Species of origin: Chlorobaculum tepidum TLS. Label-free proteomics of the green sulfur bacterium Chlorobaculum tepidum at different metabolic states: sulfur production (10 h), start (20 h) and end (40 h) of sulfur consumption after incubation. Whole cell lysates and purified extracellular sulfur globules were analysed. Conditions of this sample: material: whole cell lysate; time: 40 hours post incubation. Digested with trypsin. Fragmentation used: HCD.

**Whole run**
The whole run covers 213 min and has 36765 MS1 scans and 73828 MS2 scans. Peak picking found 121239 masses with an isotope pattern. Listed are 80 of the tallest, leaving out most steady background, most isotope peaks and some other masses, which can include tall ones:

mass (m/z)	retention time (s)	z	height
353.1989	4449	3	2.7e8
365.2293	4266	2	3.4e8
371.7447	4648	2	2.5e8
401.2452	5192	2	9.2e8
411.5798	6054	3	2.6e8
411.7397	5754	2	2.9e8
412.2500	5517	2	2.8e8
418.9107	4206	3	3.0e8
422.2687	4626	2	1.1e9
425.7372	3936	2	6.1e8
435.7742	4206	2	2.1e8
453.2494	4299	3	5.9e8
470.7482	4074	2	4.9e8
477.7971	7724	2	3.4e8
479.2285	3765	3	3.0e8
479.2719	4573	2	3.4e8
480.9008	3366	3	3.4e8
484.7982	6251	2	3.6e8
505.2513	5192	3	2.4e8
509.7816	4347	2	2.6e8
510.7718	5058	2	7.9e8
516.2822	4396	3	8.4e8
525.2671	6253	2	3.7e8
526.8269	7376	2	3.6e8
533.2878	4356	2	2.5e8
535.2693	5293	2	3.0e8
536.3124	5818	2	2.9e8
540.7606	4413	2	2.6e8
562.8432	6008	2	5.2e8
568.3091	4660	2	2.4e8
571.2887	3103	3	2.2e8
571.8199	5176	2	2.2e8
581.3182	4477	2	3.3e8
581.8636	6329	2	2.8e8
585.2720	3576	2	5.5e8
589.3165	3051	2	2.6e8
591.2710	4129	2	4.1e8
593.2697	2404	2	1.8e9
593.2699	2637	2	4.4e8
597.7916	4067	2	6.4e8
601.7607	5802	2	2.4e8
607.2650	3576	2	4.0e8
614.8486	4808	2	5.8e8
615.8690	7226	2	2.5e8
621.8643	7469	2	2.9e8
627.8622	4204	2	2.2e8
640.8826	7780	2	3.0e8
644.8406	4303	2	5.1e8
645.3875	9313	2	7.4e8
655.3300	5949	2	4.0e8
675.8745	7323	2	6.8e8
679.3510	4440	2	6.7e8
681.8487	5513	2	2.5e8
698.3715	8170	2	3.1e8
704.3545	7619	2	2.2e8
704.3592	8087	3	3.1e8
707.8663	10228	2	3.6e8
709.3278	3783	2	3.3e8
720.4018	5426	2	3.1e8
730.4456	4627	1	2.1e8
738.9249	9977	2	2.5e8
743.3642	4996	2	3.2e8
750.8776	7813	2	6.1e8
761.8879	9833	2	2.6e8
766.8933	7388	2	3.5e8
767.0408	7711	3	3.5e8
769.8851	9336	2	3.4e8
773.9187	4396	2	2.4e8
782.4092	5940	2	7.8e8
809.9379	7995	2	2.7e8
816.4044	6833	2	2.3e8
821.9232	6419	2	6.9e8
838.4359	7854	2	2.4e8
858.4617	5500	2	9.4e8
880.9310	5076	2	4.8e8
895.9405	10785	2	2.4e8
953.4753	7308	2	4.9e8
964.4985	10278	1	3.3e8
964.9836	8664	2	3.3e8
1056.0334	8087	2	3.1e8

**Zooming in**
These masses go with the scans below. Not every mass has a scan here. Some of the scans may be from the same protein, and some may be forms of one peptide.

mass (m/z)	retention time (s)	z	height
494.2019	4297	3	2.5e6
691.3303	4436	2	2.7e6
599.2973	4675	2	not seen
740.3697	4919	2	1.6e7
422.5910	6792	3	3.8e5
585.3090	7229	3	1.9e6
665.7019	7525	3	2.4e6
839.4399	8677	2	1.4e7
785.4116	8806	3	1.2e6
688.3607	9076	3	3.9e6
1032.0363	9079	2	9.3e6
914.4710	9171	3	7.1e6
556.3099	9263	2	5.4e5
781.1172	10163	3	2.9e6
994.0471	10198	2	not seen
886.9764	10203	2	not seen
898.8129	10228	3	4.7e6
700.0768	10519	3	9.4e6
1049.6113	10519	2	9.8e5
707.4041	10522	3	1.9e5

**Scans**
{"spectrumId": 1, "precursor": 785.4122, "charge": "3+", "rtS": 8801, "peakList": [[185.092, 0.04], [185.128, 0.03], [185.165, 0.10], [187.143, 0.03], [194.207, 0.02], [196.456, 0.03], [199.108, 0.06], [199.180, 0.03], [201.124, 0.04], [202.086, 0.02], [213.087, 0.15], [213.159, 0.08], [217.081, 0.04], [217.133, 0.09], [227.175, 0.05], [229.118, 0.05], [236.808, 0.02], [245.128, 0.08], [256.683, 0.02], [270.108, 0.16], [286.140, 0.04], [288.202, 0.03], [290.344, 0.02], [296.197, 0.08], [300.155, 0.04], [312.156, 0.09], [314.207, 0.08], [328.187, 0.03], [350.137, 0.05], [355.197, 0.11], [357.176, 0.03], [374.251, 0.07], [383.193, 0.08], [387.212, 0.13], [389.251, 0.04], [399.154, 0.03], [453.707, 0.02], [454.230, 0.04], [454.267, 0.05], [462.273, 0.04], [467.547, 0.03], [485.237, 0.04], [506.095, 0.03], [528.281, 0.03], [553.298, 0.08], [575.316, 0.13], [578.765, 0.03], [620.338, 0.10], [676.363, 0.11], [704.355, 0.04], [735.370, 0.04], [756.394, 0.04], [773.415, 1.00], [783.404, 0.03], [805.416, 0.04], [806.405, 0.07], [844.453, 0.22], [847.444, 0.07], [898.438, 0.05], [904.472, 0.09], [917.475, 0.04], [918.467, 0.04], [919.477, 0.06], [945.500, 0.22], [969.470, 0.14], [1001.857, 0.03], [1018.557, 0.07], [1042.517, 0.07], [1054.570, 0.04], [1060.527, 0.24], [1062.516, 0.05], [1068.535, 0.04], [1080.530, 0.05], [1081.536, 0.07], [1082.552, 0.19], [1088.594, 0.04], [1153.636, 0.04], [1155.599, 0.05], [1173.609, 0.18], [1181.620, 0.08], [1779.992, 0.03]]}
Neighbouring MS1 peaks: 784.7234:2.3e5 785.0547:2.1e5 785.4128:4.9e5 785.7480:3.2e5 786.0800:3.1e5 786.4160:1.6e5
Leading candidate: YKSAGLYDALVLDTAPTGETLR
Posterior probability: 99%
Protein: Putative arsenical pump-driving ATPase (CT1945, Q46366)
Ion assignments:
- int. AL, 185.128
- int. LV-CO, 185.165
- int. PT, 199.108
- int. LD-CO, 201.124
- int. LV, 213.159
- int. DT, 217.081
- int. LD, 229.118
- b5-H2O²⁺, 245.128
- y2, 288.202
- int. DAL, 300.155
- int. VLD, 328.187
- int. YDA, 350.137
- y7²⁺, 387.212
- y3, 389.251
- b9²⁺, 485.237
- y5, 575.316
- b6, 620.338
- y6, 676.363
- y7-NH3, 756.394
- y7, 773.415
- b7, 783.404
- y8, 844.453
- b8, 898.438
- y9, 945.500
- b9, 969.470
- y10-H2O, 1042.517
- y10, 1060.527
- b10, 1082.552
- y11-H2O, 1155.599
- y11, 1173.609
- b11, 1181.620

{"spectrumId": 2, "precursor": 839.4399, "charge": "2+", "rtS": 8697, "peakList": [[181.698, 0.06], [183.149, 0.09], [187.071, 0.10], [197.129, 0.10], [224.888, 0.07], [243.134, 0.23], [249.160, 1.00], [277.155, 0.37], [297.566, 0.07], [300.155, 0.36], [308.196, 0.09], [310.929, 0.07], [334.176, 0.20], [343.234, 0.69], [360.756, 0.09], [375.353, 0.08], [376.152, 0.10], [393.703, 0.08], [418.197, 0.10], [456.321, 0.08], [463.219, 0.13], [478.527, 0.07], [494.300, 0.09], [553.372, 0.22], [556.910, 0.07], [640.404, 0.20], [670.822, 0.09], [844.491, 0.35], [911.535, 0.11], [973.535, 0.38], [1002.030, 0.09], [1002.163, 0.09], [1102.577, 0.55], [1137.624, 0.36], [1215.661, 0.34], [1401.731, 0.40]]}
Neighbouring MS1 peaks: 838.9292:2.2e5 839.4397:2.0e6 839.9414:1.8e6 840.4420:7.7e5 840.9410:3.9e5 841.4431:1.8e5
Leading candidate: YLGEIEEGFSPLPVK
Posterior probability: 99%
Protein: Putative arsenical pump-driving ATPase (CT1945, Q46366)
Ion assignments:
- int. GE, 187.071
- int. PV, 197.129
- int. EI, 243.134
- a2, 249.160
- b2, 277.155
- int. LGE, 300.155
- int. PLP, 308.196
- b3, 334.176
- y3, 343.234
- y4, 456.321
- b4, 463.219
- y5, 553.372
- y6, 640.404
- y8, 844.491
- y9, 973.535
- y10, 1102.577
- y11, 1215.661
- y13, 1401.731

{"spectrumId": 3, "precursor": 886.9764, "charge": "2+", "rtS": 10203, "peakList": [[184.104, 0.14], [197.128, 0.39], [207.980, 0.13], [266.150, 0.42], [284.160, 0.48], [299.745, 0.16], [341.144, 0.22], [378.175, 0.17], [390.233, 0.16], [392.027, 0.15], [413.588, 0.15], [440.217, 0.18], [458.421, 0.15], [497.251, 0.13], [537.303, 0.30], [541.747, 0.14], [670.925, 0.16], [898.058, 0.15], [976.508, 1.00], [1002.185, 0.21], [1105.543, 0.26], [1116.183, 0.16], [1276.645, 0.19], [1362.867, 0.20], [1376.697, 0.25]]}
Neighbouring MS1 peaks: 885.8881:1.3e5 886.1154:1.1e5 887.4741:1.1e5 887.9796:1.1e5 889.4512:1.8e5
Leading candidate: PVSLTGLEPGDAVFKDK
Posterior probability: 90%
Protein: Putative arsenical pump-driving ATPase (CT1945, Q46366)
Ion assignments:
- b2, 197.128
- b3-H2O, 266.150
- b3, 284.160
- int. PGDA, 341.144
- y3, 390.233
- y4, 537.303
- y9, 976.508
- y10, 1105.543
- y13, 1376.697

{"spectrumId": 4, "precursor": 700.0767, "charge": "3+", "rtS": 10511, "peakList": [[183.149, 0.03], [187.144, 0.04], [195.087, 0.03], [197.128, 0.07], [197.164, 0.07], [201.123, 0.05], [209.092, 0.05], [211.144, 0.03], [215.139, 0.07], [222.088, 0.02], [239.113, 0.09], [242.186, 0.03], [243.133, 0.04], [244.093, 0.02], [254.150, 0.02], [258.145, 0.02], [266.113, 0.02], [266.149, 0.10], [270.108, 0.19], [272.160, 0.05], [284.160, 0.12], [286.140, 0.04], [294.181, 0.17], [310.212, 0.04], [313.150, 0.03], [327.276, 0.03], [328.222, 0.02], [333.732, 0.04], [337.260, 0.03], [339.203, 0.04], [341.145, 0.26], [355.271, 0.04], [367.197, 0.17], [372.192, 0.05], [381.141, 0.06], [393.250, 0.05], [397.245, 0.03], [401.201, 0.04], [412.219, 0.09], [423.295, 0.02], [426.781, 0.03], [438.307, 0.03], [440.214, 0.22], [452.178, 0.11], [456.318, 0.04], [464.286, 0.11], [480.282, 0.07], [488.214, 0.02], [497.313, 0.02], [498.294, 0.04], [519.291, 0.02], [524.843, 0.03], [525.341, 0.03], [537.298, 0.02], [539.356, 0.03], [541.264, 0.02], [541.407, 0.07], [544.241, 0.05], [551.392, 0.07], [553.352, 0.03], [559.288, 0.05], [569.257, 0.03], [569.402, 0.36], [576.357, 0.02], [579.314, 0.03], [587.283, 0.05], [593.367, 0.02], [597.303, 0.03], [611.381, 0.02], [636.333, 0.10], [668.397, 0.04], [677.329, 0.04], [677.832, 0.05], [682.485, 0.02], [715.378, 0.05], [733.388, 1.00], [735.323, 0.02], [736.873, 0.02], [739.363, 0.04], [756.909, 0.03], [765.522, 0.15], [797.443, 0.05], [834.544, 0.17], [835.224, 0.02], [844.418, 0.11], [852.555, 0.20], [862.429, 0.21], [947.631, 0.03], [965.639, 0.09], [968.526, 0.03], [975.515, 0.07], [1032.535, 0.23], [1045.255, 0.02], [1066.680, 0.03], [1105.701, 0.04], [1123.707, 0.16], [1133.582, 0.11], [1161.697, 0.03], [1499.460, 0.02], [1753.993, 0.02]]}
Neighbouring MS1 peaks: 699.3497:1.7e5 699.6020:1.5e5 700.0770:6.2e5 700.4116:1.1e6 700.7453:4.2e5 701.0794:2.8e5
Leading candidate: KIITLPVSLTGLEPGDAVFK
Posterior probability: 99%
Protein: Putative arsenical pump-driving ATPase (CT1945, Q46366)
Ion assignments:
- int. LP-CO, 183.149
- int. IT-CO, 187.144
- y3²⁺, 197.128
- int. SL, 201.123
- int. LP, 211.144
- int. IT, 215.139
- b2, 242.186
- int. LE, 243.133
- int. GDA, 244.093
- int. LTG-H2O, 254.150
- int. PVS-H2O, 266.149
- int. PGD, 270.108
- int. LTG, 272.160
- int. PVS, 284.160
- int. DAV, 286.140
- y2, 294.181
- int. LPV, 310.212
- a3, 327.276
- int. IIT, 328.222
- b6²⁺, 333.732
- b3-H2O, 337.260
- int. PGDA, 341.145
- b3, 355.271
- y7²⁺, 367.197
- y3, 393.250
- int. LPVS, 397.245
- int. TGLE, 401.201
- b8²⁺, 426.781
- b4-H2O, 438.307
- int. PGDAV, 440.214
- b4, 456.318
- y4, 464.286
- int. PVSLT, 498.294
- b10-H2O²⁺, 524.843
- b10-H2O²⁺ isotope, 525.341
- a5, 541.407
- b5-H2O, 551.392
- b11-H2O²⁺, 553.352
- b5, 569.402
- y5, 579.314
- int. PGDAVF, 587.283
- y6, 636.333
- y7-H2O, 715.378
- y7, 733.388
- b7, 765.522
- b8-H2O, 834.544
- y8-H2O, 844.418
- b8, 852.555
- y8, 862.429
- b9-H2O, 947.631
- b9, 965.639
- y9, 975.515
- y10, 1032.535
- b10, 1066.680
- b11-H2O, 1105.701
- b11, 1123.707
- y11, 1133.582

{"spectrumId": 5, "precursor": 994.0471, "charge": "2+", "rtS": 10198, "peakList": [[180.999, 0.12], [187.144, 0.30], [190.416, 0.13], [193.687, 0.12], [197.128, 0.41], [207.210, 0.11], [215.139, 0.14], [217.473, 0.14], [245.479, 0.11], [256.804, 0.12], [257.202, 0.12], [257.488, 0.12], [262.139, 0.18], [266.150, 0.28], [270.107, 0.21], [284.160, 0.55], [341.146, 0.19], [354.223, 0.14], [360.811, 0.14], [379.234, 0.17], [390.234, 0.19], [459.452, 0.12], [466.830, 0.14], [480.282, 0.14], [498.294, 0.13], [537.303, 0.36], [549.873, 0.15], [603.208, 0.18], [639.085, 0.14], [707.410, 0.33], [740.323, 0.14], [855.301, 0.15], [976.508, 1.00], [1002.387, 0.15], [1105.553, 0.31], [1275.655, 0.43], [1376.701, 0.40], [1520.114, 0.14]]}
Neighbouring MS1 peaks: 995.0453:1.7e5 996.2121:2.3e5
Relative to scan 3, the neutral mass is about 214.14 Da heavier. Shared peaks include that scan's y3, y4, y9, y10 and y13. Shifted by that mass: scan 3's b3 to 498.294 (b5 here).
Leading candidate: TLPVSLTGLEPGDAVFKDK
Posterior probability: 90%
Protein: Putative arsenical pump-driving ATPase (CT1945, Q46366)
Ion assignments:
- a2, 187.144
- b2-H2O, 197.128
- b2, 215.139
- y2, 262.139
- int. PVS-H2O, 266.150
- int. PGD, 270.107
- int. PVS, 284.160
- int. PGDA, 341.146
- y3, 390.234
- b5-H2O, 480.282
- b5, 498.294
- y4, 537.303
- y6, 707.410
- y9, 976.508
- y10, 1105.553
- y12, 1275.655
- y13, 1376.701

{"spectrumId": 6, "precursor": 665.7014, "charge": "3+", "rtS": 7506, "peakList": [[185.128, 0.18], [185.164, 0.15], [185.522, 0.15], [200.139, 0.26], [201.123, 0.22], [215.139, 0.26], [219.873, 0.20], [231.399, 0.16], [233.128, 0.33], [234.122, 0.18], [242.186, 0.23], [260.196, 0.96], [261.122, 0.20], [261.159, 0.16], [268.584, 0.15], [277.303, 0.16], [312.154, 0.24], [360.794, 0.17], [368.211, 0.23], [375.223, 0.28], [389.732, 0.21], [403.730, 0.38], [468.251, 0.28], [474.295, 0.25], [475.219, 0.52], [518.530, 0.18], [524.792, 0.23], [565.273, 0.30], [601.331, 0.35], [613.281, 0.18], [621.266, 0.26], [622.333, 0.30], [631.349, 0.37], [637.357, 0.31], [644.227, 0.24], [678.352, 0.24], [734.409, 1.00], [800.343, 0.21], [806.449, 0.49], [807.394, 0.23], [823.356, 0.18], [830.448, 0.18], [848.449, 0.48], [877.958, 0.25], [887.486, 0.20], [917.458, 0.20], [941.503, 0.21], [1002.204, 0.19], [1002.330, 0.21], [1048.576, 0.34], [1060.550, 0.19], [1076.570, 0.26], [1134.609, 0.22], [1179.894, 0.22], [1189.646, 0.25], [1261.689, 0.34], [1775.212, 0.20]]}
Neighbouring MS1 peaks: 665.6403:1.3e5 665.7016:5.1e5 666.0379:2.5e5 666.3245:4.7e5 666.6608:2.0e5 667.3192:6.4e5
Leading candidate: IKENLHAIEVNPYVDLK
Posterior probability: 99%
Protein: Putative arsenical pump-driving ATPase (CT1945, Q46366)
Ion assignments:
- int. AI, 185.128
- int. PY-CO, 233.128
- b2, 242.186
- y2, 260.196
- int. PY, 261.122
- b6²⁺, 368.211
- y3, 375.223
- b7²⁺, 403.730
- y4, 474.295
- int. PYVD, 475.219
- b9²⁺, 524.792
- b11²⁺, 631.349
- y5, 637.357
- y6, 734.409
- b7, 806.449
- y7-H2O, 830.448
- y7, 848.449
- y16²⁺, 941.503
- b9, 1048.576
- y9, 1076.570
- y10, 1189.646
- b11, 1261.689

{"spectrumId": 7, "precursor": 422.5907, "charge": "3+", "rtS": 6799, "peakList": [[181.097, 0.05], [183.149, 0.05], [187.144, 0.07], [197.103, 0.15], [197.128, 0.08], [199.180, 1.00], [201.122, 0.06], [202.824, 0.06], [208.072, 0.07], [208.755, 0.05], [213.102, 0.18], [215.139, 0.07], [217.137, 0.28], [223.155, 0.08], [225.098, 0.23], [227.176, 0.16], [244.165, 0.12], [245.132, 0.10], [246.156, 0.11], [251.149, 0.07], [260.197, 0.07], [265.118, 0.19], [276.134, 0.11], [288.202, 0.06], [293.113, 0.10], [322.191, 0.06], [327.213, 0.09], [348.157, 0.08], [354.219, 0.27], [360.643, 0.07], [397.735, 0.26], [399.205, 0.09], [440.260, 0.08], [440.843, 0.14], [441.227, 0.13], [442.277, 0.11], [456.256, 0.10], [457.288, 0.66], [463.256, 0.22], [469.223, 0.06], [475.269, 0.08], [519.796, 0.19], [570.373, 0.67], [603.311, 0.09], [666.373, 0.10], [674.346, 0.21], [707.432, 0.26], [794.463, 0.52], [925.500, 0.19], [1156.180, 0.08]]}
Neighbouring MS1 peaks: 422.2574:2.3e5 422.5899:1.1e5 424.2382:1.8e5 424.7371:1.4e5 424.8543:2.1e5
Leading candidate: no reliable match
A peptide near this m/z would explain some peaks: LILMSHLGRPK, 3+, precursor 422.26. Ions: b2 227.176, y2 244.165, y4 457.288, y5 570.373, y6 707.432, y7 794.463, y8 925.500

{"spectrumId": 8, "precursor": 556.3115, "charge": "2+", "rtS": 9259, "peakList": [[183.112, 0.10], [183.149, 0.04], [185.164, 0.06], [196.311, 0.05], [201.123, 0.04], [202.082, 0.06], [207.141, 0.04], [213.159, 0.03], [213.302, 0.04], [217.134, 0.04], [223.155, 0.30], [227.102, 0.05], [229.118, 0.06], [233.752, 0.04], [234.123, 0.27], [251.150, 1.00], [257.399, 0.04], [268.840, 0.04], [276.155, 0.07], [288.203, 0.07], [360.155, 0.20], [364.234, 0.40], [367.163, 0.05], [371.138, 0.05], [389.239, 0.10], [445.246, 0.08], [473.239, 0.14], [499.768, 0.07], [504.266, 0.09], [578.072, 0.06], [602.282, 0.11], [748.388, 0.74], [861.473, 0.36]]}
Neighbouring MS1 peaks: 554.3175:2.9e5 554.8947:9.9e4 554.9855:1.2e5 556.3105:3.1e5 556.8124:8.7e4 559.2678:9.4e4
Leading candidate: LHIPFDLEK
Posterior probability: 99%
Protein: Putative arsenical pump-driving ATPase (CT1945, Q46366)
Ion assignments:
- int. DL-CO, 201.123
- a2, 223.155
- int. DL, 229.118
- b2, 251.150
- y2, 276.155
- int. PFD, 360.155
- b3, 364.234
- y3, 389.239
- int. IPFD, 473.239
- y8²⁺, 499.768
- y4, 504.266
- int. PFDLE, 602.282
- y6, 748.388
- y7, 861.473

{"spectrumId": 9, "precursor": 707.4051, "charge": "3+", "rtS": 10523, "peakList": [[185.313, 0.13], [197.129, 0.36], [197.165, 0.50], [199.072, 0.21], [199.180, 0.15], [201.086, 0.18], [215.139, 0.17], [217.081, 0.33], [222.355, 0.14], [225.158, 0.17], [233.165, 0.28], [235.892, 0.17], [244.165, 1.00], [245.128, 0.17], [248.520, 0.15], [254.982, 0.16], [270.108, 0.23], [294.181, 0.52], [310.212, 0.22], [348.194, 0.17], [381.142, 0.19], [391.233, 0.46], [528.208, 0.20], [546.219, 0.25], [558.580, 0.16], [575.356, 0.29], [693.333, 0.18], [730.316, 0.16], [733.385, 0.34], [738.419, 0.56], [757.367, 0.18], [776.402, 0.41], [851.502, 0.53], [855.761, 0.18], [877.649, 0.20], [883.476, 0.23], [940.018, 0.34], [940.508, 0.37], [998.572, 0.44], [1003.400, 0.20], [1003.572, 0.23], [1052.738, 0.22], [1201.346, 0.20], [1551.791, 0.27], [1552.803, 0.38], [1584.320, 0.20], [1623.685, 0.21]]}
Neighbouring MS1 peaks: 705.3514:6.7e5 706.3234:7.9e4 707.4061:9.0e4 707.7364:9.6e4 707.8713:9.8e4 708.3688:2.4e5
Leading candidate: unidentified

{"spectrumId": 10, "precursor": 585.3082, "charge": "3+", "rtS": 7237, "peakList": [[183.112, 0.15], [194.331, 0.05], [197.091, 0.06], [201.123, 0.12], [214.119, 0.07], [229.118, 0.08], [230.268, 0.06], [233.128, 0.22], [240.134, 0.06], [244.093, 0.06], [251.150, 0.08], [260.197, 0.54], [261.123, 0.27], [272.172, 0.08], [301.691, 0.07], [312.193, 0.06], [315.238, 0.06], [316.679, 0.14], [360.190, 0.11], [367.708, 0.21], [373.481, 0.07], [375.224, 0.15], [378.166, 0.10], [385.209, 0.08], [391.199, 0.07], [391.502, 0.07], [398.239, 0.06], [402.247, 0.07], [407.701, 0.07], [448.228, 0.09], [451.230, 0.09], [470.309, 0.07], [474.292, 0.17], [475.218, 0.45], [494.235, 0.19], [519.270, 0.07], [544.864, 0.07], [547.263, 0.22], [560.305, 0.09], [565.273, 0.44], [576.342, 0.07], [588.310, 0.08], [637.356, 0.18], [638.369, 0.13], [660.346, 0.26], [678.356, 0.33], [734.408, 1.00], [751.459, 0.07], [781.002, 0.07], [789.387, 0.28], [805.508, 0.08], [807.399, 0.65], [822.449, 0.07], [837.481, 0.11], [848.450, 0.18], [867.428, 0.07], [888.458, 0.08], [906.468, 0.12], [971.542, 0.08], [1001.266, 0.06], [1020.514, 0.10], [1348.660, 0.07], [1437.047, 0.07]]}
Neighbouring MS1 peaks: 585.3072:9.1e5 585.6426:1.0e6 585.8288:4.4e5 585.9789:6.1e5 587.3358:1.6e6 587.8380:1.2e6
Compared with scan 6, this peptide measures about 241.18 Da lighter. The peaks in common include scan 6's y2, y3, y4, y5, y6 and y7. Moved by the same mass: scan 6's b7 to 565.273 (b5 here), b9 to 807.399 (b7 here), b11 to 1020.514 (b9 here).
Leading candidate: ENLHAIEVNPYVDLK
Posterior probability: 99%
Protein: Putative arsenical pump-driving ATPase (CT1945, Q46366)
Ion assignments:
- int. EV-CO, 201.123
- int. VN, 214.119
- int. EV, 229.118
- int. PY-CO, 233.128
- b2, 244.093
- int. LH, 251.150
- y2, 260.197
- int. PY, 261.123
- int. PYV, 360.190
- y6²⁺, 367.708
- y3, 375.224
- int. YVD, 378.166
- int. HAIE, 451.230
- y4, 474.292
- int. PYVD, 475.218
- b4, 494.235
- b5-H2O, 547.263
- b5, 565.273
- y5, 637.356
- b6-H2O, 660.346
- b6, 678.356
- y6, 734.408
- b7-H2O, 789.387
- b7, 807.399
- y7, 848.450
- b8-H2O, 888.458
- b8, 906.468
- b9, 1020.514

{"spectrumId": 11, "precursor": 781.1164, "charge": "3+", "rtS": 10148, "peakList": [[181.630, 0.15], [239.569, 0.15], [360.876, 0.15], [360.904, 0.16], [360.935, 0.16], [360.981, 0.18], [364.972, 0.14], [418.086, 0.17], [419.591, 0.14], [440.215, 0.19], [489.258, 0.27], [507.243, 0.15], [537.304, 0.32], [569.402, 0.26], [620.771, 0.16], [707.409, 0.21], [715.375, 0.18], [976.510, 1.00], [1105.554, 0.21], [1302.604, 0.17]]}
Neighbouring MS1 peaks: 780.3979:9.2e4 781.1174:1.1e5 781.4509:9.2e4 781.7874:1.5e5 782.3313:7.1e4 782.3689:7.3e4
Against scan 4, this peptide measures about 243.12 Da heavier. Recurring here: that scan's b5. Shifted by that mass: scan 4's y2 to 537.304 (y4 here), y4 to 707.409 (y6 here), y7 to 976.510 (y9 here), y8 to 1105.554 (y10 here).
Leading candidate: KIITLPVSLTGLEPGDAVFKDK
Posterior probability: 60%
Protein: Putative arsenical pump-driving ATPase (CT1945, Q46366), if the peptide is right
Ion assignments:
- int. PGDAV, 440.215
- y4, 537.304
- b5, 569.402
- y6, 707.409
- y9, 976.510
- y10, 1105.554

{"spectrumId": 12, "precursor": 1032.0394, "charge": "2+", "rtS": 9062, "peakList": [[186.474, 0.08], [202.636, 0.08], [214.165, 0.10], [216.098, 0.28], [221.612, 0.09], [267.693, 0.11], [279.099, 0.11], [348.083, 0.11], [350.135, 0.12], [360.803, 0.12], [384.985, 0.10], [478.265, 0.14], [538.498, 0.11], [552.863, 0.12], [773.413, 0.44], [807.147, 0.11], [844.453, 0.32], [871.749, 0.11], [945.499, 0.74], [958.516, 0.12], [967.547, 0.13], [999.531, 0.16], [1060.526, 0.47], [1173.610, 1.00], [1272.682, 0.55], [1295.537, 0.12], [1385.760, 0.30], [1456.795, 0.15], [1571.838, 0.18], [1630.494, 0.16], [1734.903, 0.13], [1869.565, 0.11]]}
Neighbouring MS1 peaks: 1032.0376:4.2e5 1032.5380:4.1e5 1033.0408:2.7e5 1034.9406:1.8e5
Against scan 1, this peptide measures about 291.15 Da lighter. The peaks in common include scan 1's y7, y8, y9, y10 and y11.
Leading candidate: SAGLYDALVLDTAPTGETLR
Posterior probability: 99%
Protein: Putative arsenical pump-driving ATPase (CT1945, Q46366)
Ion assignments:
- b3, 216.098
- int. YD, 279.099
- int. YDA, 350.135
- y7, 773.413
- y8, 844.453
- y9, 945.499
- y10, 1060.526
- y11, 1173.610
- y12, 1272.682
- y13, 1385.760
- y14, 1456.795
- y15, 1571.838
- y16, 1734.903

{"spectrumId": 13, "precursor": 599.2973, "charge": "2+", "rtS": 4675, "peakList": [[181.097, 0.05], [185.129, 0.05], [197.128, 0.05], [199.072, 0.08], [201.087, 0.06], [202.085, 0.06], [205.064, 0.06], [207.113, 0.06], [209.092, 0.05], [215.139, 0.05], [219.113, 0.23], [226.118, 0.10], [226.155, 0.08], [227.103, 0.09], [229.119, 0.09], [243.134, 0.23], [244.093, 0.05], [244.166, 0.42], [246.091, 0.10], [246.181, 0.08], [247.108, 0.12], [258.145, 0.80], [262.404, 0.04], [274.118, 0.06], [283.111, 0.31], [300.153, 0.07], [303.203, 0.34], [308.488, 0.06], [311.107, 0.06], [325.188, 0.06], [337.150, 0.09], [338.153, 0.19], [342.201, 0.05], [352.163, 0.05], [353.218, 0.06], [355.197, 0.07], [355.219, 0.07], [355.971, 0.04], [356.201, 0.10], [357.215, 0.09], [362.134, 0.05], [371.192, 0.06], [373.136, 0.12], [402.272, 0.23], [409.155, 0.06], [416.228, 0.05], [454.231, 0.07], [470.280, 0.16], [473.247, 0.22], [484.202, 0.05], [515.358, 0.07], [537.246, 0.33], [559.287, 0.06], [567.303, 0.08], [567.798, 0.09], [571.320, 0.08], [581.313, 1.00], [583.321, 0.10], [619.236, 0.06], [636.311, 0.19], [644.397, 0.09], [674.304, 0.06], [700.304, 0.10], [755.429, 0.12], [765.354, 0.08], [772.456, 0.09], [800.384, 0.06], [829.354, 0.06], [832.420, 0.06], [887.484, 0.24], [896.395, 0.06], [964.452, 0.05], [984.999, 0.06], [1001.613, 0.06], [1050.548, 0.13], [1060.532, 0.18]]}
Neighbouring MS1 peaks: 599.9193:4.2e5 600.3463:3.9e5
Leading candidate: M[Oxidation]YDQEIVGVK
Posterior probability: 99%
Protein: Putative arsenical pump-driving ATPase (CT1945, Q46366)
Ion assignments:
- y2, 246.181
- b2-CH4SO, 247.108
- a2, 283.111
- y3, 303.203
- b2, 311.107
- b3-CH4SO, 362.134
- y4, 402.272
- y5, 515.358
- b5-CH4SO, 619.236
- y6, 644.397
- y7-NH3, 755.429
- y7, 772.456
- y8, 887.484
- y9, 1050.548

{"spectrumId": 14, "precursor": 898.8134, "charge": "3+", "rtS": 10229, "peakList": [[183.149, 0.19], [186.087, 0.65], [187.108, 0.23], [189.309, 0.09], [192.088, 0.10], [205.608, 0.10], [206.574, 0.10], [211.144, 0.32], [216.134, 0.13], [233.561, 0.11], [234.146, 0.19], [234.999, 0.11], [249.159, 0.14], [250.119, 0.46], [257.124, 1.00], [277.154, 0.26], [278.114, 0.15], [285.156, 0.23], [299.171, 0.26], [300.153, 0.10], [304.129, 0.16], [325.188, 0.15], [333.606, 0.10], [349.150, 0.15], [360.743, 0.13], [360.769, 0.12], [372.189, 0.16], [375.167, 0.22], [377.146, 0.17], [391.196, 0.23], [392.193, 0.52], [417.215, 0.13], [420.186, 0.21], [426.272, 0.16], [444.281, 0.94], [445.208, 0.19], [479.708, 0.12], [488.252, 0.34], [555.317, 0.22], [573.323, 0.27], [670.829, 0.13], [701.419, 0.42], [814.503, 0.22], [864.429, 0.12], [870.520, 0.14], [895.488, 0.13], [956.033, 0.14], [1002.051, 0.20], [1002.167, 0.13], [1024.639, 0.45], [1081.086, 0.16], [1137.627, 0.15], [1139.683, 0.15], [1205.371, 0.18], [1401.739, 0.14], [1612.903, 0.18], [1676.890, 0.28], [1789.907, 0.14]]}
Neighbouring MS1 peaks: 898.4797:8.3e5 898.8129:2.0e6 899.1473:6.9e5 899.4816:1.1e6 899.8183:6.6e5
Leading candidate: unassigned
A peptide near this m/z would explain some peaks: AANYLSVGQIYLM[Oxidation]DNPLLKEPLSK, 3+, precursor 898.48. Ions: y2 234.146, b3 257.124, b4 420.186, y4 444.281, y5 573.323, y6 701.419, y7 814.503, y9 1024.639, y14 1676.890

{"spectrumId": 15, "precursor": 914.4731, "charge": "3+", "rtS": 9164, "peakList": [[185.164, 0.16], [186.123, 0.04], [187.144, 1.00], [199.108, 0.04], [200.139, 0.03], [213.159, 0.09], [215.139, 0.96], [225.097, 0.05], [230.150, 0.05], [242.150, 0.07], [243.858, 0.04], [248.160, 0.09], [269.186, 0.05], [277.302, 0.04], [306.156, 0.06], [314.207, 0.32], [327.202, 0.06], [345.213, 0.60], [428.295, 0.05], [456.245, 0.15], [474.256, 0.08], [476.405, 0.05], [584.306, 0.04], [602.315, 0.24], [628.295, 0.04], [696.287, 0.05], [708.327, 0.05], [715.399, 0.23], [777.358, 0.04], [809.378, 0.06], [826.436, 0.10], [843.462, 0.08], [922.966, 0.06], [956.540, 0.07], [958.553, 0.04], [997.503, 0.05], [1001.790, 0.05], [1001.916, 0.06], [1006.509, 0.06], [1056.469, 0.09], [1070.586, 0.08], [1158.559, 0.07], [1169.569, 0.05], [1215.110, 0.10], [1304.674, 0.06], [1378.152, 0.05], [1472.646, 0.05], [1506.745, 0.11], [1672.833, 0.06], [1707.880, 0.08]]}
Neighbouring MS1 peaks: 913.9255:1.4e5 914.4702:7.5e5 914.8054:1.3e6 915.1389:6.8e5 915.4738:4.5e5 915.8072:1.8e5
Leading candidate: TLVLSTDPAHSLSDSFNIQLGAEPTK
Posterior probability: 99%
Protein: Putative arsenical pump-driving ATPase (CT1945, Q46366)
Ion assignments:
- int. LV-CO, 185.164
- a2, 187.144
- int. PT, 199.108
- int. LV, 213.159
- b2, 215.139
- int. HS, 225.097
- y2-H2O, 230.150
- int. IQ, 242.150
- y2, 248.160
- int. PAH, 306.156
- b3, 314.207
- y3-H2O, 327.202
- y3, 345.213
- y4-H2O, 456.245
- y4, 474.256
- y6-H2O, 584.306
- y6, 602.315
- y7, 715.399
- y8-NH3, 826.436
- y8, 843.462
- y9, 956.540
- y19-H2O²⁺, 997.503
- y19²⁺, 1006.509
- y10, 1070.586
- y12, 1304.674
- y14, 1506.745

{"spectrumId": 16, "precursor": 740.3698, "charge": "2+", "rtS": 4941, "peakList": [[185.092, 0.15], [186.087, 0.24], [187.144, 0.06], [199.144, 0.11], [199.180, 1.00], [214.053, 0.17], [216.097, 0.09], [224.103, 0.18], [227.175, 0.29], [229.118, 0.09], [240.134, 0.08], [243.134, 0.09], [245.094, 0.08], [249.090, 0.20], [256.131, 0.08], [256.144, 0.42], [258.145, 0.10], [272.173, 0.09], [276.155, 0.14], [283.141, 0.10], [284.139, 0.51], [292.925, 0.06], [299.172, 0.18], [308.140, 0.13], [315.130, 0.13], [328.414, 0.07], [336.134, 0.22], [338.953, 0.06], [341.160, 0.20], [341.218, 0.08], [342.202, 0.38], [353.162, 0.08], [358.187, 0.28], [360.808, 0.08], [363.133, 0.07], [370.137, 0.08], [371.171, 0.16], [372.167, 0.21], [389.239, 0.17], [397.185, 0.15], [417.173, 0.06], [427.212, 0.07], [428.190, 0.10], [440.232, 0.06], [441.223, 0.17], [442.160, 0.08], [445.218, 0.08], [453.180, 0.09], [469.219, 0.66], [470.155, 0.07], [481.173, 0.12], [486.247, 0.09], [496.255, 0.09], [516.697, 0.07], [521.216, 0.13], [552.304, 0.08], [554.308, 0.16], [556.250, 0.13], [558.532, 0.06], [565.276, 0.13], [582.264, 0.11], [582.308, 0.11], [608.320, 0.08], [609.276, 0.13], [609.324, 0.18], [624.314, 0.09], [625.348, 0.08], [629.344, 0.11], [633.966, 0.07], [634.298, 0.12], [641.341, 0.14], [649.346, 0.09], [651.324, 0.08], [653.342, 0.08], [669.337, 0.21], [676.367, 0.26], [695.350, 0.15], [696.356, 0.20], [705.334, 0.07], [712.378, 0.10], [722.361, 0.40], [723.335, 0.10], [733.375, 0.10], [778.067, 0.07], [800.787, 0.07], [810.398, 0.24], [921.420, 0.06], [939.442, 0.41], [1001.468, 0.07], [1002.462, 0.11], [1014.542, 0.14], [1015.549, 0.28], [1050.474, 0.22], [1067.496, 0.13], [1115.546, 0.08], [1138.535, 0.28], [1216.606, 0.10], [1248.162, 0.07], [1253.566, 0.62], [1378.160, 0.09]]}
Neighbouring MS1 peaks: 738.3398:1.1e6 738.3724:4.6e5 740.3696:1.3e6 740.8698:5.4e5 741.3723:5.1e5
Leading candidate: LLDAQENSGYLEK
Posterior probability: 99%
Protein: Putative arsenical pump-driving ATPase (CT1945, Q46366)
Ion assignments:
- a2, 199.180
- b2, 227.175
- y2-H2O, 258.145
- y2, 276.155
- int. DAQ, 315.130
- b3, 342.202
- y3, 389.239
- y7-NH3²⁺, 397.185
- y4, 552.304
- y5, 609.324
- y6, 696.356
- y7, 810.398
- y8, 939.442
- y9-NH3, 1050.474
- y9, 1067.496
- y10, 1138.535
- y11, 1253.566

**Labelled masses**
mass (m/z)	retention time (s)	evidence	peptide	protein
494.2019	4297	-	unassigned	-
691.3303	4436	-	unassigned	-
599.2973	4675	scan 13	M[Oxidation]YDQEIVGVK	CT1945
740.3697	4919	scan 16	LLDAQENSGYLEK	CT1945
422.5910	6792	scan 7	unassigned	-
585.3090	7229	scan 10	ENLHAIEVNPYVDLK	CT1945
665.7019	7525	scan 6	IKENLHAIEVNPYVDLK	CT1945
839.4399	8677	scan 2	YLGEIEEGFSPLPVK	CT1945
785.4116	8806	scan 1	YKSAGLYDALVLDTAPTGETLR	CT1945
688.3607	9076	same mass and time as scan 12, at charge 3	SAGLYDALVLDTAPTGETLR	CT1945
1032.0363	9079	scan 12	SAGLYDALVLDTAPTGETLR	CT1945
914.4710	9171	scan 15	TLVLSTDPAHSLSDSFNIQLGAEPTK	CT1945
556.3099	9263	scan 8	LHIPFDLEK	CT1945
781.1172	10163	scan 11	KIITLPVSLTGLEPGDAVFKDK (uncertain)	CT1945, if the peptide is right
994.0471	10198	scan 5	TLPVSLTGLEPGDAVFKDK	CT1945
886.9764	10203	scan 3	PVSLTGLEPGDAVFKDK	CT1945
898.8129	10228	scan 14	unassigned	-
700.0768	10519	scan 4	KIITLPVSLTGLEPGDAVFK	CT1945
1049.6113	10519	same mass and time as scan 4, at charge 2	KIITLPVSLTGLEPGDAVFK	CT1945
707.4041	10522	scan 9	unassigned	-

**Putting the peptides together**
- Scans 1, 2, 3, 4, 5, 6, 8, 10, 12, 13, 15 and 16: 12 peptides of Putative arsenical pump-driving ATPase (CT1945, Q46366). These scans cover residues 32-74, 119-140, 248-260, 268-282, 286-295, 361-382 and 384-392 of its 405 residues. Scan 11 may belong here too.